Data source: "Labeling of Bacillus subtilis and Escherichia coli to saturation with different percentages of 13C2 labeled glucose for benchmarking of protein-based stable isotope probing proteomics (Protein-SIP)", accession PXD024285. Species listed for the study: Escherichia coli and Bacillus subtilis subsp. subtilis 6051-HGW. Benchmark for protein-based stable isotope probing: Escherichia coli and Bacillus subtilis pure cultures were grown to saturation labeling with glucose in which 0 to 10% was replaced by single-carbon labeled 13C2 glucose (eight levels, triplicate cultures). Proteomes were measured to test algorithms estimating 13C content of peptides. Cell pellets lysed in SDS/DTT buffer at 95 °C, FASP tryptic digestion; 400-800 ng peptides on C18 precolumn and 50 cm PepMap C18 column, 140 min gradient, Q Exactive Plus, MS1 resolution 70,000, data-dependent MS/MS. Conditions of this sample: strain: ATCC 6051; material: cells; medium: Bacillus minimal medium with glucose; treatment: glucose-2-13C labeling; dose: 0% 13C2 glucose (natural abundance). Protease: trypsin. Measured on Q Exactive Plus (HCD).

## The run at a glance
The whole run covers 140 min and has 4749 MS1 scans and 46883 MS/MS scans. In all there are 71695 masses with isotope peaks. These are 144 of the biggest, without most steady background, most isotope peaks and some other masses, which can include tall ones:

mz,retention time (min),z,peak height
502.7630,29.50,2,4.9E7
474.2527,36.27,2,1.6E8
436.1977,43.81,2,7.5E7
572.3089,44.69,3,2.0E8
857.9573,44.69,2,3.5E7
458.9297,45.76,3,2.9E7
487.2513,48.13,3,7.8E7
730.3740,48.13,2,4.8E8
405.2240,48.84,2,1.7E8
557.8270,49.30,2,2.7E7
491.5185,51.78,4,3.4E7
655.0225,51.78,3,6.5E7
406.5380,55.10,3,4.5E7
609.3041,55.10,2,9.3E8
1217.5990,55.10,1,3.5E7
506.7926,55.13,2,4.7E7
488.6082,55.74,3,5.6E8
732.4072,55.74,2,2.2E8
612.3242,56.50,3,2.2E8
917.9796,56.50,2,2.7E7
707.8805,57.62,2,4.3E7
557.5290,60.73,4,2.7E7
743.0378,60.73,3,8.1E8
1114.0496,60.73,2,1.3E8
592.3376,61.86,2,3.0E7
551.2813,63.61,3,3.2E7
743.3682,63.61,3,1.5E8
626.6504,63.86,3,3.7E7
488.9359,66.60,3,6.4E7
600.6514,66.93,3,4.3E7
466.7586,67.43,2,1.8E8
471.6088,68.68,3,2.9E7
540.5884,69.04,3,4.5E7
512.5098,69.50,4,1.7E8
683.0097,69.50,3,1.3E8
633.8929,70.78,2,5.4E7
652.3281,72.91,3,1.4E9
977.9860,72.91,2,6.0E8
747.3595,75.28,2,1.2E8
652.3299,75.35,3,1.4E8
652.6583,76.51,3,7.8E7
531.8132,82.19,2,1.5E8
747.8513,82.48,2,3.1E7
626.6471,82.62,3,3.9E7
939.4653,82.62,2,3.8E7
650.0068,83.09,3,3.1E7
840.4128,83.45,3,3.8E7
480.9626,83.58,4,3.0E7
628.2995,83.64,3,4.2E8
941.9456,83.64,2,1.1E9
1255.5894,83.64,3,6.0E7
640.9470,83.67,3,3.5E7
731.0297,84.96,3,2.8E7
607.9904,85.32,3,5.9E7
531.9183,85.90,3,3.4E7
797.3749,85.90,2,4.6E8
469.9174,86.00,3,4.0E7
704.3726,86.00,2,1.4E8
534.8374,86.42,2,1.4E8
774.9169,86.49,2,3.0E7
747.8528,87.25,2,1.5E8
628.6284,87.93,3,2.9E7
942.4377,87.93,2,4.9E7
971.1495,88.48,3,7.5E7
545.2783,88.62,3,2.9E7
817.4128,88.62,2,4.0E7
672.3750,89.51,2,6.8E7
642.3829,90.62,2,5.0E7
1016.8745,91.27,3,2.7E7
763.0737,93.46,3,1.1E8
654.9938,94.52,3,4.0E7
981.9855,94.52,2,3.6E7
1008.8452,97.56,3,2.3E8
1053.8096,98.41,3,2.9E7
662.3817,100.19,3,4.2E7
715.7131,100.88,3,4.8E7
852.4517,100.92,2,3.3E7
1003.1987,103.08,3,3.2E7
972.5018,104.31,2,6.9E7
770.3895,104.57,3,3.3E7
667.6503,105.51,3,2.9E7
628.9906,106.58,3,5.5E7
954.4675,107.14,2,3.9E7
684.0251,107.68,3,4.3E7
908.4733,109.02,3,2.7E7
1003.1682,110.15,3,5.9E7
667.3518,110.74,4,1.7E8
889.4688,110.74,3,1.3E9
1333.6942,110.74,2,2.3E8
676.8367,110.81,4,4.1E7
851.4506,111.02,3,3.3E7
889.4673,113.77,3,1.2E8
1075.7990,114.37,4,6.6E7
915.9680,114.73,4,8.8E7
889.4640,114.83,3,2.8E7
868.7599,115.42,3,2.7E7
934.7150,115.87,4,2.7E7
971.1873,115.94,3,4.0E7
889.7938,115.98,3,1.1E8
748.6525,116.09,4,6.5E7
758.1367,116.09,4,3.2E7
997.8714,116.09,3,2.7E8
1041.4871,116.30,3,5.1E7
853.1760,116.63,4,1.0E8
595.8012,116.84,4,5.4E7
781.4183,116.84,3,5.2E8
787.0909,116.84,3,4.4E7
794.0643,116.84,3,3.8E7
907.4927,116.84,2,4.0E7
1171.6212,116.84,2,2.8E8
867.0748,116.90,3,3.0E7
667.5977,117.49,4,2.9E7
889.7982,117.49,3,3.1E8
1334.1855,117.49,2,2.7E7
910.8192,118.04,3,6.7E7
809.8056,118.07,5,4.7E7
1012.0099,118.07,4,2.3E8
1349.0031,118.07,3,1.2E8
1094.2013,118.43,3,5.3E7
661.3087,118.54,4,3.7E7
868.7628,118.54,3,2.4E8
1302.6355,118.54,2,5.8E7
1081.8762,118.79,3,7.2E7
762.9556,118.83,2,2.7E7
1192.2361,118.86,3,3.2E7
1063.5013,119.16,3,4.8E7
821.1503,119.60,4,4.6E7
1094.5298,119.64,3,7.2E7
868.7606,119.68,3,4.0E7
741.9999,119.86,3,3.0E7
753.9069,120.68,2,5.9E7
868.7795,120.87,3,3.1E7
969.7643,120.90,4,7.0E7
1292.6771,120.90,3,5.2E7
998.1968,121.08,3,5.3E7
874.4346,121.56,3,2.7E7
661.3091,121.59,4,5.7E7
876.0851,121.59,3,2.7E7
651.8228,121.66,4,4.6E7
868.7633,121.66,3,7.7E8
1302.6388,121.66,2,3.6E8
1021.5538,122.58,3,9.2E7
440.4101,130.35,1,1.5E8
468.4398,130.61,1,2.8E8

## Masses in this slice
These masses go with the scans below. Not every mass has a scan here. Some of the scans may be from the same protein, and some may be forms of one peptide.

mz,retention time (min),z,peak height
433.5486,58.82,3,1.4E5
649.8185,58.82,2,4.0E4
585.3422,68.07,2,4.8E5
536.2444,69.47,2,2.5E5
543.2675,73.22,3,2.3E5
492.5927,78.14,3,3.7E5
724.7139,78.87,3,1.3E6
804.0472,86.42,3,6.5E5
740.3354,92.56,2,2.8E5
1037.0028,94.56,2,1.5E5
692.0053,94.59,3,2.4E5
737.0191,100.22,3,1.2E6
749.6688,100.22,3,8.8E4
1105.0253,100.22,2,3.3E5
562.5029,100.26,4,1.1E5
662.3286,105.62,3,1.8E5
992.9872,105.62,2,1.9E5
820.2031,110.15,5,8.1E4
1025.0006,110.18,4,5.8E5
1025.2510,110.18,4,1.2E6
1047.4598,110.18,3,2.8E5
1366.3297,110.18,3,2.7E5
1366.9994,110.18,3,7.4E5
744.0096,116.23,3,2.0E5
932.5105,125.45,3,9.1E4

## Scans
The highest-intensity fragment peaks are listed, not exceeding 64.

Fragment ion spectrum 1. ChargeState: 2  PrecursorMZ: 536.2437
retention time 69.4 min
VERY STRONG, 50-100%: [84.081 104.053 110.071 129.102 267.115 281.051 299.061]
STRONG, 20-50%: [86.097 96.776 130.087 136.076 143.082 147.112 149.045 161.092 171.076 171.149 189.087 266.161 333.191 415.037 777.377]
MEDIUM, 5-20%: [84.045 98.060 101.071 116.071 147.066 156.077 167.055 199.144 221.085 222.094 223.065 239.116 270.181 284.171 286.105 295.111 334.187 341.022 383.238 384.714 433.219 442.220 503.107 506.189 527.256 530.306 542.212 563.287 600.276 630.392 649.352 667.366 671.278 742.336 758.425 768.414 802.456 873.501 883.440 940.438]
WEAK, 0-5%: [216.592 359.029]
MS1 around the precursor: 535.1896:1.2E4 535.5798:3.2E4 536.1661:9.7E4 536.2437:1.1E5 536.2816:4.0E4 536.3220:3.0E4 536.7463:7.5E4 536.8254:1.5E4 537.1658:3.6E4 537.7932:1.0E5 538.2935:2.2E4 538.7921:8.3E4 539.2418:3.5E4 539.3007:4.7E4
Likeliest peptide: MYDVTEWK (prob. 0.99)
Fragment ions: [(84.045, "imm(E-18)"), (84.081, "imm(K-17)"), (104.053, "imm(M)"), (129.102, "y1-18"), (130.087, "y1-17"), (136.076, "imm(Y)"), (147.112, "y1"), (267.115, "a2"), (295.111, "b2"), (333.191, "y2"), (563.287, "y4"), (777.377, "y6"), (940.438, "y7")]

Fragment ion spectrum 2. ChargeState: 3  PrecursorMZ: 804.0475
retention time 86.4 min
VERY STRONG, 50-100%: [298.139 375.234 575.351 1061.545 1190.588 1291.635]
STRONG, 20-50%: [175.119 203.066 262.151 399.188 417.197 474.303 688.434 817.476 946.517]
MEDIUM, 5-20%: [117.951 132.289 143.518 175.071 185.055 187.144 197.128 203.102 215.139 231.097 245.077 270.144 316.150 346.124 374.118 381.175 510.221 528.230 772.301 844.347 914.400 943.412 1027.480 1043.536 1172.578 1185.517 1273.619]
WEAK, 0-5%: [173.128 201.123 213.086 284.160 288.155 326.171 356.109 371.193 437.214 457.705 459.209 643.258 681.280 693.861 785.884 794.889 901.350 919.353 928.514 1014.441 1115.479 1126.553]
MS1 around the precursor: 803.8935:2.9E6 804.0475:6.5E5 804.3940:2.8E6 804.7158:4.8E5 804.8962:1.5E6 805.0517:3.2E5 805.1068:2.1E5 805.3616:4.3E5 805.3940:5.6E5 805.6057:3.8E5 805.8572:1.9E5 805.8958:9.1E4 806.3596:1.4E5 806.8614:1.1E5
Likeliest peptide: QYAEHADVIVVGNAVYEDFDR (prob. 0.90)
Fragment ions: [(175.119, "y1"), (437.214, "y3"), (457.705, "b8(2+)"), (681.280, "y5"), (844.347, "y6"), (914.400, "b8"), (943.412, "y7"), (1027.480, "b9"), (1126.553, "b10"), (1185.517, "y10")]
Likely interfering peptide: DSLTEDEELTVLSR (2+, m/z 803.89): b2 203.066, y2 262.151, b3 316.150, y3 375.234, b4 417.197, y4 474.303, y5 575.351, y6 688.434, y7 817.476, b8 919.353, y8 946.517, y9 1061.545, y10 1190.588, y11 1291.635

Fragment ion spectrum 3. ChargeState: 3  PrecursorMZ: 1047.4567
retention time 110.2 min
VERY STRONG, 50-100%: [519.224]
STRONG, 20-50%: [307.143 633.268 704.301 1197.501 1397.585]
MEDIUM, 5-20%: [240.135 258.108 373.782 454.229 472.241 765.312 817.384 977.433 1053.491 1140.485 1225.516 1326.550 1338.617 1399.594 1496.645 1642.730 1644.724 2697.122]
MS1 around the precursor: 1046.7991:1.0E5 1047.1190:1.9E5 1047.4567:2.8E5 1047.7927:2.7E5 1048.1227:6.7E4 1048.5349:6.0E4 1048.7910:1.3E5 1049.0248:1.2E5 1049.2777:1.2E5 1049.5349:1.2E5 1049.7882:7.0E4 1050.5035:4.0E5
Likeliest peptide: AMKEYGELMSMEEIVAEGYC[Carbamidomethyl]IANPDC[Carbamidomethyl]K picked at isotope +2 (prob. 0.99)
Fragment ions: [(258.108, "AEG internal"), (307.143, "y2"), (519.224, "y4"), (633.268, "y5"), (704.301, "y6"), (765.312, "b13(2+)"), (817.384, "y7"), (977.433, "y8"), (1053.491, "b9"), (1140.485, "b10"), (1197.501, "y10"), (1326.550, "y11"), (1397.585, "y12"), (1496.645, "y13"), (1642.730, "b14")]

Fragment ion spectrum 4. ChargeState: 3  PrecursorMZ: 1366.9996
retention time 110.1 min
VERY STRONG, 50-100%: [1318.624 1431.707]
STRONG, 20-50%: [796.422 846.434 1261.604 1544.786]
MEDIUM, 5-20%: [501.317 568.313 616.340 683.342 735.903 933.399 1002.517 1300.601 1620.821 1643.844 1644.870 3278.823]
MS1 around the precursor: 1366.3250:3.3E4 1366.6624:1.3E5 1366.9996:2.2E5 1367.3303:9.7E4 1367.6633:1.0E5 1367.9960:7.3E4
Likeliest peptide: LDPNKDLPDEQLEILC[Carbamidomethyl]ESGTDAVIIGGSDGVTEDNVLR picked at isotope +2 (prob. 0.90)
Fragment ions: [(501.317, "y4"), (568.313, "b5"), (616.340, "y5"), (683.342, "b6"), (796.422, "b7"), (846.434, "y7"), (1002.517, "y9"), (1261.604, "y12"), (1300.601, "y13-18"), (1318.624, "y13"), (1431.707, "y14"), (1544.786, "y15"), (1620.821, "b14"), (1643.844, "y16")]

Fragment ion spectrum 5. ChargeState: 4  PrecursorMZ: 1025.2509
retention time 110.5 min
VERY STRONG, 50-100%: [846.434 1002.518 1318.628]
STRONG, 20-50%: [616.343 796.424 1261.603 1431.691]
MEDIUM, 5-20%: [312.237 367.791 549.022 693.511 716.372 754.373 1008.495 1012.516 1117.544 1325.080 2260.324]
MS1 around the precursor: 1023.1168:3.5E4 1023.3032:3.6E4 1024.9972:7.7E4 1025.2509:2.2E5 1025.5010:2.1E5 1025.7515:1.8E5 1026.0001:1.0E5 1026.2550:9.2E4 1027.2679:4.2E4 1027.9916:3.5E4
Likeliest peptide: LDPNKDLPDEQLEILC[Carbamidomethyl]ESGTDAVIIGGSDGVTEDNVLR picked at isotope +1 (prob. 0.90)
Fragment ions: [(616.343, "y5"), (716.372, "y14(2+)"), (754.373, "b13(2+)"), (796.424, "b7"), (846.434, "y7"), (1002.518, "y9"), (1008.495, "b9"), (1117.544, "y10"), (1261.603, "y12"), (1318.628, "y13"), (1431.691, "y14")]

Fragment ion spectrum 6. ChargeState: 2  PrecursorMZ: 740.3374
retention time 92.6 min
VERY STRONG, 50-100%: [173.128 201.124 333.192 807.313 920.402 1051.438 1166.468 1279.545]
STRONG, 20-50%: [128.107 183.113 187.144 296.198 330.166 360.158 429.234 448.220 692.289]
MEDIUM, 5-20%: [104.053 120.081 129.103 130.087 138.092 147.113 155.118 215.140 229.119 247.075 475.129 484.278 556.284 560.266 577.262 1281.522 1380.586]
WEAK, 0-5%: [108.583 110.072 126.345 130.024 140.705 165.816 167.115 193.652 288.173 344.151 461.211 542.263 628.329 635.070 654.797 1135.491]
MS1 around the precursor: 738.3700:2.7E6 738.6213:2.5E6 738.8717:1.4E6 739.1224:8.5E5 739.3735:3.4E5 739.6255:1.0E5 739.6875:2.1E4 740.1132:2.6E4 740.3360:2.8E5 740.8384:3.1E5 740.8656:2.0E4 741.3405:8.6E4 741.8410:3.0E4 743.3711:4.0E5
Likeliest peptide: VTLDMLDDEDWK (prob. 0.99)
Fragment ions: [(104.053, "imm(M)"), (129.103, "y1-18"), (130.087, "y1-17"), (147.113, "y1"), (173.128, "a2"), (183.113, "b2-18"), (187.144, "TL-28 internal"), (201.124, "b2"), (215.140, "TL internal"), (229.119, "LD internal"), (247.075, "DM internal"), (296.198, "b3-18"), (330.166, "TLD internal"), (333.192, "y2"), (360.158, "LDM internal"), (429.234, "b4"), (448.220, "y3"), (475.129, "DDED internal"), (542.263, "b5-18"), (577.262, "y4"), (692.289, "y5"), (807.313, "y6"), (920.402, "y7"), (1051.438, "y8"), (1166.468, "y9"), (1279.545, "y10"), (1380.586, "y11")]

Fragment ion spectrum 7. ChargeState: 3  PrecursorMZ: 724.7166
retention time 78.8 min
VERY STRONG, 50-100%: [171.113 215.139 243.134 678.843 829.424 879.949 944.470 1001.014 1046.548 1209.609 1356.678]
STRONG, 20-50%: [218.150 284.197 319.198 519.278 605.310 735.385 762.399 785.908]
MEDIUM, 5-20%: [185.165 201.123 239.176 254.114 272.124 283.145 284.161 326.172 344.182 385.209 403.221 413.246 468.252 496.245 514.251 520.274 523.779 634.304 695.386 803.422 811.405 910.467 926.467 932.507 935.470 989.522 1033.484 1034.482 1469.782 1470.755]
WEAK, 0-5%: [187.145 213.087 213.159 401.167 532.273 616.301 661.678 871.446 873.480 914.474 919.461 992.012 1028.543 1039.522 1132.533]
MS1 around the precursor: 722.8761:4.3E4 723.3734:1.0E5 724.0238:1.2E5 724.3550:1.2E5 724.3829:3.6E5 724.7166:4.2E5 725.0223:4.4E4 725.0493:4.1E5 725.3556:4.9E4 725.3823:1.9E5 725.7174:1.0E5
Likeliest peptide: AVLETSTLFYGGGIKDAETAK picked at isotope +1 (prob. 0.99)
Fragment ions: [(171.113, "b2"), (185.165, "VL-28 internal"), (187.145, "TL-28 internal"), (201.123, "y2-17"), (213.159, "VL internal"), (215.139, "TL internal"), (218.150, "y2"), (243.134, "LE internal"), (284.197, "b3"), (319.198, "y3"), (326.172, "LET-18 internal"), (344.182, "LET internal"), (403.221, "TSTL internal"), (519.278, "y5"), (523.779, "y11(2+)"), (605.310, "y12(2+)"), (634.304, "y6"), (678.843, "y13(2+)"), (735.385, "y14(2+)"), (762.399, "y7"), (785.908, "y15(2+)"), (829.424, "y16(2+)"), (879.949, "y17(2+)"), (932.507, "y9"), (935.470, "y18-18(2+)"), (944.470, "y18(2+)"), (989.522, "y10"), (992.012, "y19-18(2+)"), (1001.014, "y19(2+)"), (1028.543, "y11-18"), (1046.548, "y11"), (1209.609, "y12"), (1356.678, "y13")]

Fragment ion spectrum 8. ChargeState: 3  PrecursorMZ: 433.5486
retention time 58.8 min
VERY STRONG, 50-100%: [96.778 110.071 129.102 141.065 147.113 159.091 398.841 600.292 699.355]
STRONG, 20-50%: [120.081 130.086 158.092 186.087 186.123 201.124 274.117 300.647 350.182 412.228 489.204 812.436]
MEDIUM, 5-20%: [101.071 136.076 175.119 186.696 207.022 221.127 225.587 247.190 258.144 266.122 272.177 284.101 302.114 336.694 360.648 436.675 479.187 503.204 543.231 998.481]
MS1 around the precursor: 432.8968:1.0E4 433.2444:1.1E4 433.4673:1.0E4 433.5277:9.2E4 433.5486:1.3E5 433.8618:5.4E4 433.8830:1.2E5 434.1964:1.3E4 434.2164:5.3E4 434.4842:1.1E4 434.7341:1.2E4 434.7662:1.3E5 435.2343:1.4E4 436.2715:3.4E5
Likeliest peptide: NADWIVGMHQK (prob. 0.99)
Fragment ions: [(101.071, "imm(Q)"), (110.071, "imm(H)"), (129.102, "y1-18"), (130.086, "y1-17"), (147.113, "y1"), (158.092, "a2"), (159.091, "imm(W)"), (186.087, "b2"), (258.144, "y2-17"), (266.122, "HQ internal"), (274.117, "DW-28 internal"), (300.647, "y5(2+)"), (302.114, "DW internal"), (350.182, "y6(2+)"), (412.228, "y3"), (600.292, "y5"), (699.355, "b6"), (812.436, "y7")]

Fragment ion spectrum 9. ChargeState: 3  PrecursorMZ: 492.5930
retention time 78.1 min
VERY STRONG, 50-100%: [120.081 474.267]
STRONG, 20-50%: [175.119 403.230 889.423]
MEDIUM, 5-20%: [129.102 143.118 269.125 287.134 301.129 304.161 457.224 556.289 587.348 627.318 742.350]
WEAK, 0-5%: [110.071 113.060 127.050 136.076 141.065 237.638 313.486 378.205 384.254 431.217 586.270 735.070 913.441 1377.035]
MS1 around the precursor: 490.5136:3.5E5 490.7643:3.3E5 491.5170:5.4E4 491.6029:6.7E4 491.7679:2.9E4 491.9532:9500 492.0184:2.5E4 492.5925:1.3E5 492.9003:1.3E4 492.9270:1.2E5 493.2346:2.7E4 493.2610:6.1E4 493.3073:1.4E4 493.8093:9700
Likeliest peptide: GVYHVADFLAVER (prob. 0.99)
Fragment ions: [(110.071, "imm(H)"), (120.081, "imm(F)"), (129.102, "a2"), (136.076, "imm(Y)"), (175.119, "y1"), (237.638, "y4(2+)"), (287.134, "y2-17"), (301.129, "YH internal"), (304.161, "y2"), (403.230, "y3"), (457.224, "b4"), (474.267, "y4"), (556.289, "b5"), (587.348, "y5"), (627.318, "b6"), (742.350, "b7"), (889.423, "b8")]

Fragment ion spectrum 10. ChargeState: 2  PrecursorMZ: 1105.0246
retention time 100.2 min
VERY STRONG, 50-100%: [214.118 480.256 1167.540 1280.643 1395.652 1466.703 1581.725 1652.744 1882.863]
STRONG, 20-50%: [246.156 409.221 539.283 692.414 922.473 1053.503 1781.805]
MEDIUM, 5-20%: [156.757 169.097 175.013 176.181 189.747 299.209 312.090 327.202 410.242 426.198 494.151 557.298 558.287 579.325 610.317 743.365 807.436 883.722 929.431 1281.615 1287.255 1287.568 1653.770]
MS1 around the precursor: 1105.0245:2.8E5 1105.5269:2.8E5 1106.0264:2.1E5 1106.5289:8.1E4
Likeliest peptide: AAALTEADADLNMDDIVAYAR (prob. 0.99)
Fragment ions: [(214.118, "b3"), (246.156, "y2"), (299.209, "a4"), (327.202, "b4"), (409.221, "y3"), (410.242, "b5-18"), (480.256, "y4"), (539.283, "b6-18"), (557.298, "b6"), (579.325, "y5"), (610.317, "b7-18"), (692.414, "y6"), (743.365, "b8"), (807.436, "y7"), (922.473, "y8"), (929.431, "b10"), (1053.503, "y9"), (1167.540, "y10"), (1280.643, "y11"), (1287.568, "b13"), (1395.652, "y12"), (1466.703, "y13"), (1581.725, "y14"), (1652.744, "y15"), (1781.805, "y16"), (1882.863, "y17")]

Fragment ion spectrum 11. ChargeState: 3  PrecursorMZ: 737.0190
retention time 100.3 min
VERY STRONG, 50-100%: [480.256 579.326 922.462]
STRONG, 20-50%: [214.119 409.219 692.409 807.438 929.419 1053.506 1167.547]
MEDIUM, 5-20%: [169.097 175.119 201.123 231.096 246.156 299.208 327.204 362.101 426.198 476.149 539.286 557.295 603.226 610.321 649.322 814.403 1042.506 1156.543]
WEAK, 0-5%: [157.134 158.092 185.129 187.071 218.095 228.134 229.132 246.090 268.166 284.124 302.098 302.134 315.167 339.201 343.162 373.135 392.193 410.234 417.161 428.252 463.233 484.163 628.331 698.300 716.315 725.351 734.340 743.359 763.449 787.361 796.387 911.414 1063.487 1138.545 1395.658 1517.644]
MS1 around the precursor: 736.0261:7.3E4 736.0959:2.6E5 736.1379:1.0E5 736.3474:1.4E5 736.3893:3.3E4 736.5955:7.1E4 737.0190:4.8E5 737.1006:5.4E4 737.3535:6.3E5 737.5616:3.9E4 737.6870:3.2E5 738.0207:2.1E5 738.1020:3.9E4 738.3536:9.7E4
Same neutral mass as scan 10, in a different charge state and at about the same time. The peaks in common include that scan's y4, y5, y6, y7, y8, y9, y10 and y12.
Likeliest peptide: AAALTEADADLNMDDIVAYAR (prob. 0.99)
Fragment ions: [(157.134, "AL-28 internal"), (158.092, "y1-17"), (175.119, "y1"), (185.129, "AL internal"), (187.071, "AD internal"), (214.119, "b3"), (218.095, "NM-28 internal"), (228.134, "LN internal"), (229.132, "y2-17"), (231.096, "TE internal"), (246.090, "NM internal"), (246.156, "y2"), (284.124, "TEA-18 internal"), (299.208, "a4"), (302.098, "DAD internal"), (302.134, "TEA internal"), (327.204, "b4"), (343.162, "DLN internal"), (362.101, "MDD internal"), (373.135, "ADAD internal"), (392.193, "y3-17"), (409.219, "y3"), (417.161, "TEAD internal"), (428.252, "b5"), (463.233, "y4-17"), (476.149, "NMDD internal"), (480.256, "y4"), (539.286, "b6-18"), (557.295, "b6"), (579.326, "y5"), (610.321, "b7-18"), (628.331, "b7"), (692.409, "y6"), (725.351, "b8-18"), (743.359, "b8"), (796.387, "b9-18"), (807.438, "y7"), (814.403, "b9"), (911.414, "b10-18"), (922.462, "y8"), (929.419, "b10"), (1042.506, "b11"), (1053.506, "y9"), (1138.545, "b12-18"), (1156.543, "b12"), (1167.547, "y10"), (1395.658, "y12"), (1517.644, "b15")]

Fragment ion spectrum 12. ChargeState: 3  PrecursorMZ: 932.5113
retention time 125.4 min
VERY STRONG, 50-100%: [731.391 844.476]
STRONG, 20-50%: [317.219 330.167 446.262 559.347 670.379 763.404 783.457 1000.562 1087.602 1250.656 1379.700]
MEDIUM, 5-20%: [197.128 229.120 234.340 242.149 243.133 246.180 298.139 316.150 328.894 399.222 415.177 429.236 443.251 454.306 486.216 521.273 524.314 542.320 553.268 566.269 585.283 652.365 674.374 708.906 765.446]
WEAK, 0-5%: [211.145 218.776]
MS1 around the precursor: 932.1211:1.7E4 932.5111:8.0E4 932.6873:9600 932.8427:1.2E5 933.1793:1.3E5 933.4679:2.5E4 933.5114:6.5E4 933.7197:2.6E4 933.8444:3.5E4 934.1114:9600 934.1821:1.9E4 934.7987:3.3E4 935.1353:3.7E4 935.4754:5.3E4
Likeliest peptide: VSELLQLPIFYLEYSGVLGDIEAVK (prob. 0.99)
Fragment ions: [(211.145, "LP internal"), (229.120, "DI internal"), (242.149, "LQ internal"), (243.133, "EL internal"), (246.180, "y2"), (298.139, "b3-18"), (316.150, "b3"), (317.219, "y3"), (330.167, "SEL internal"), (399.222, "LGDI internal"), (429.236, "b4"), (443.251, "SELL internal"), (446.262, "y4"), (521.273, "PIFY internal"), (524.314, "b5-18"), (542.320, "b5"), (553.268, "FYLE internal"), (559.347, "y5"), (652.365, "b6-18"), (670.379, "b6"), (674.374, "y6"), (731.391, "y7"), (763.404, "PIFYLE internal"), (765.446, "b7-18"), (783.457, "b7"), (844.476, "y8"), (1000.562, "y10"), (1087.602, "y11"), (1250.656, "y12"), (1379.700, "y13")]

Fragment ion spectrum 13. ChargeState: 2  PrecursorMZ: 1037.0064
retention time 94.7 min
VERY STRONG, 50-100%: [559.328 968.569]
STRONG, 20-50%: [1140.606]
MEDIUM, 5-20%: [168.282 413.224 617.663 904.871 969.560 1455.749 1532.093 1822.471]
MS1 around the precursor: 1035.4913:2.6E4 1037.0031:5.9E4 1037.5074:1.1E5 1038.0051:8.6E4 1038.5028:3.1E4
Likeliest peptide: TAGDC[Carbamidomethyl]LSDIGDPQAIPAMIK (prob. 0.60)
Fragment ions: [(413.224, "IPAM internal"), (559.328, "y5"), (968.569, "y9"), (1140.606, "y11"), (1455.749, "y14")]

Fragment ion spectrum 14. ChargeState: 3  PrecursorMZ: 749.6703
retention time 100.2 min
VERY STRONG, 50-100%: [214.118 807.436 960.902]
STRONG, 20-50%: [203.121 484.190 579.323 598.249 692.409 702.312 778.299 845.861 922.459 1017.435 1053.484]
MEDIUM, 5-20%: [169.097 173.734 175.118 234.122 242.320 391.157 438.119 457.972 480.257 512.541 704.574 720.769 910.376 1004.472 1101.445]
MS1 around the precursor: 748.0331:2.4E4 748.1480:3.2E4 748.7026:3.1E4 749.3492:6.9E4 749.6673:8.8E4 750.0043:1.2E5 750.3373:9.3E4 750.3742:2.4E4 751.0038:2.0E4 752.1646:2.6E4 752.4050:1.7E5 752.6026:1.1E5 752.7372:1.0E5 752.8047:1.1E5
Compared with scan 11, the neutral mass is about 37.95 Da heavier. Shared peaks include that scan's b3, y1, y4, y5, y6, y7, y8 and y9.
Likeliest peptide: AAALTEADADLNMDDIVAYAR, carrying a potassium ion in place of a proton (+37.956 Da) at an undetermined site (prob. 0.90)
Fragment ions: [(175.118, "y1"), (214.118, "b3"), (480.257, "y4"), (579.323, "y5"), (692.409, "y6"), (702.312, "y19(3+)"), (807.436, "y7"), (845.861, "y15(2+)"), (910.376, "y16(2+)"), (922.459, "y8"), (960.902, "y17(2+)"), (1017.435, "y18(2+)"), (1053.484, "y9")]

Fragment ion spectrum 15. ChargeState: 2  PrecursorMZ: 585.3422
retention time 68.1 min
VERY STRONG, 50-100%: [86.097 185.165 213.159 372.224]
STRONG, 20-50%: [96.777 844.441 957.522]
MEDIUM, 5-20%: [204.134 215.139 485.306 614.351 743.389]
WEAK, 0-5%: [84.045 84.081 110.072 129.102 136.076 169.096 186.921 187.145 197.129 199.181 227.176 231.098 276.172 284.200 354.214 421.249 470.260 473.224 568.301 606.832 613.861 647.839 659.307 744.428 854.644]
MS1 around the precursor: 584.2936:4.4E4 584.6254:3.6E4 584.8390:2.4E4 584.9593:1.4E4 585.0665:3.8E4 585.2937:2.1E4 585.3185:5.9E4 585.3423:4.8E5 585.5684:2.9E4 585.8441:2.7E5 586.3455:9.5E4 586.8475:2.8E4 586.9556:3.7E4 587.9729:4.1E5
Likeliest peptide: VILTEELPAGK (prob. 0.99)
Fragment ions: [(84.045, "imm(E-18)"), (84.081, "imm(K-17)"), (86.097, "imm(L/I)"), (129.102, "y1-18"), (169.096, "PA internal"), (185.165, "a2"), (187.145, "LT-28 internal"), (197.129, "LT-18 internal"), (199.181, "IL-28 internal"), (204.134, "y2"), (213.159, "b2"), (215.139, "LT internal"), (227.176, "IL internal"), (231.098, "TE internal"), (354.214, "y4-18"), (372.224, "y4"), (470.260, "y9-18(2+)"), (473.224, "LTEE internal"), (485.306, "y5"), (614.351, "y6"), (743.389, "y7"), (844.441, "y8"), (957.522, "y9")]

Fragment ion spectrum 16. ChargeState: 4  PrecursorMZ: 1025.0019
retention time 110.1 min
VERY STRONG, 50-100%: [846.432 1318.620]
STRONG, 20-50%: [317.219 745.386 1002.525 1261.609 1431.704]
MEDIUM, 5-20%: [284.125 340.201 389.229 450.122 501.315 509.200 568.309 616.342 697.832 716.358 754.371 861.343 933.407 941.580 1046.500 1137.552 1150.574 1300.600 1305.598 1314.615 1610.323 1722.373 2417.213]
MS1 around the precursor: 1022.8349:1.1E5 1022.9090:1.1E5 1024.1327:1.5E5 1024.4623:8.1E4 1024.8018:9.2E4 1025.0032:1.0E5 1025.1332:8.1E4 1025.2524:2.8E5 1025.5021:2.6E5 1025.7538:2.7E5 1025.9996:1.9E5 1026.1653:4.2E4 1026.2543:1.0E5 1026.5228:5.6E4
Likeliest peptide: LDPNKDLPDEQLEILC[Carbamidomethyl]ESGTDAVIIGGSDGVTEDNVLR (prob. 0.90)
Fragment ions: [(340.201, "PNK internal"), (501.315, "y4"), (568.309, "b5"), (616.342, "y5"), (716.358, "y14(2+)"), (745.386, "y6"), (754.371, "b13(2+)"), (846.432, "y7"), (1002.525, "y9"), (1046.500, "b18-18(2+)"), (1137.552, "b10"), (1261.609, "y12"), (1300.600, "y13-18"), (1318.620, "y13"), (1431.704, "y14")]

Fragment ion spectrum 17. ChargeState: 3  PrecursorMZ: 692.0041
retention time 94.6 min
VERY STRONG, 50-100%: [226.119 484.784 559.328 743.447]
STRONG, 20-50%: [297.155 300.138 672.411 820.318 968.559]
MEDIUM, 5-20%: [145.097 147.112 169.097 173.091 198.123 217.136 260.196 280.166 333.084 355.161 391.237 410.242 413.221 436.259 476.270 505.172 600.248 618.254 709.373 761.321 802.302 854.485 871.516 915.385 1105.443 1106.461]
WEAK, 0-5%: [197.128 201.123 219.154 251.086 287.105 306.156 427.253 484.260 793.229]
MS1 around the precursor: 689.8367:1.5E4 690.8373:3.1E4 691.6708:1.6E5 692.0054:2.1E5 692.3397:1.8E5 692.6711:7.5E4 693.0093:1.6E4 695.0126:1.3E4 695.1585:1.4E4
Likeliest peptide: TAGDC[Carbamidomethyl]LSDIGDPQAIPAMIK picked at isotope +1 (prob. 0.99)
Fragment ions: [(145.097, "a2"), (147.112, "y1"), (169.097, "PA internal"), (173.091, "b2"), (198.123, "PQ-28 internal"), (201.123, "LS internal"), (226.119, "PQ internal"), (260.196, "y2"), (280.166, "y5(2+)"), (297.155, "PQA internal"), (300.138, "PAM internal"), (333.084, "GDC[Carbamidomethyl] internal"), (391.237, "y3"), (410.242, "PQAI internal"), (413.221, "IPAM internal"), (436.259, "y8(2+)"), (476.270, "y9-17(2+)"), (484.784, "y9(2+)"), (505.172, "b5"), (559.328, "y5"), (600.248, "b6-18"), (618.254, "b6"), (672.411, "y6"), (743.447, "y7"), (802.302, "b8-18"), (820.318, "b8"), (854.485, "y8-17"), (871.516, "y8"), (915.385, "b9-18"), (968.559, "y9"), (1105.443, "b11")]

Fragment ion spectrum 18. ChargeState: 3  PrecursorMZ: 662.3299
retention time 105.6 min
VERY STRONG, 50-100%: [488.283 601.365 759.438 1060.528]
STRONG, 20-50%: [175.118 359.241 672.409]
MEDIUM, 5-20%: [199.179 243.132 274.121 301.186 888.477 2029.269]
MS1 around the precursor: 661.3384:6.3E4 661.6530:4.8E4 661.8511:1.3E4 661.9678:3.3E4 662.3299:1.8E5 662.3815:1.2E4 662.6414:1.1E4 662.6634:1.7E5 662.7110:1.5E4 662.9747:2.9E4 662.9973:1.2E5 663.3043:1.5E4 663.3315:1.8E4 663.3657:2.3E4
Likeliest peptide: AAMFLYEVGDESAIEALR (prob. 0.99)
Fragment ions: [(175.118, "y1"), (243.132, "IE internal"), (274.121, "b3"), (301.186, "y5(2+)"), (359.241, "y3"), (488.283, "y4"), (601.365, "y5"), (672.409, "y6"), (759.438, "y7"), (888.477, "y8"), (1060.528, "y10")]

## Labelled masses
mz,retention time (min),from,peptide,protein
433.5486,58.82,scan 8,NADWIVGMHQK,pcrB
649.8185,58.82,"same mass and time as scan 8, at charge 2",NADWIVGMHQK,pcrB
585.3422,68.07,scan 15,VILTEELPAGK,ypgR
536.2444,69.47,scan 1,MYDVTEWK,pcrB
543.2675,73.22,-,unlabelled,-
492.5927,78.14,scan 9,GVYHVADFLAVER,ypgR
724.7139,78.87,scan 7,AVLETSTLFYGGGIKDAETAK picked at isotope +1,pcrB
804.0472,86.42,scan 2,QYAEHADVIVVGNAVYEDFDR,pcrB
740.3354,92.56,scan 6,VTLDMLDDEDWK,ypgR
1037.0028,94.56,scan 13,TAGDC[Carbamidomethyl]LSDIGDPQAIPAMIK (uncertain),"ypgR, if the peptide is right"
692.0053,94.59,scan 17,TAGDC[Carbamidomethyl]LSDIGDPQAIPAMIK picked at isotope +1,ypgR
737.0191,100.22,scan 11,AAALTEADADLNMDDIVAYAR,pcrB
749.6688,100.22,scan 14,"AAALTEADADLNMDDIVAYAR plus a potassium ion in place of a proton (+37.956 Da), site not determined",pcrB
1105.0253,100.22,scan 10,AAALTEADADLNMDDIVAYAR,pcrB
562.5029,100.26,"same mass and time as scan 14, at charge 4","AAALTEADADLNMDDIVAYAR plus a potassium ion in place of a proton (+37.956 Da), site not determined",pcrB
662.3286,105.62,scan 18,AAMFLYEVGDESAIEALR,ypgR
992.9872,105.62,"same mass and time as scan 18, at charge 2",AAMFLYEVGDESAIEALR,ypgR
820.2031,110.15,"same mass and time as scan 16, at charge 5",LDPNKDLPDEQLEILC[Carbamidomethyl]ESGTDAVIIGGSDGVTEDNVLR,pcrB
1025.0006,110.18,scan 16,LDPNKDLPDEQLEILC[Carbamidomethyl]ESGTDAVIIGGSDGVTEDNVLR,pcrB
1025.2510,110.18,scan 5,LDPNKDLPDEQLEILC[Carbamidomethyl]ESGTDAVIIGGSDGVTEDNVLR picked at isotope +1,pcrB
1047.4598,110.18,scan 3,AMKEYGELMSMEEIVAEGYC[Carbamidomethyl]IANPDC[Carbamidomethyl]K picked at isotope +2,pcrB
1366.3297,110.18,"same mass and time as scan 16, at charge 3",LDPNKDLPDEQLEILC[Carbamidomethyl]ESGTDAVIIGGSDGVTEDNVLR,pcrB
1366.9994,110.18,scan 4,LDPNKDLPDEQLEILC[Carbamidomethyl]ESGTDAVIIGGSDGVTEDNVLR picked at isotope +2,pcrB
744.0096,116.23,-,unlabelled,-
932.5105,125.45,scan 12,VSELLQLPIFYLEYSGVLGDIEAVK,pcrB

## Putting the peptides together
- Scans 1, 2, 3, 4, 5, 7, 8, 10, 11, 12, 14 and 16: 8 peptides of Heptaprenylglyceryl phosphate synthase (pcrB, O34790). These scans cover residues 1-8, 13-50, 89-172 and 176-217 of its 228 residues.
- Scans 6, 9, 15, 17 and 18: 5 peptides of Uncharacterized protein YpgR (ypgR, P54169). These scans cover residues 17-27, 54-66, 210-221, 285-304 and 317-334 of its 377 residues. Scan 13 may belong here too.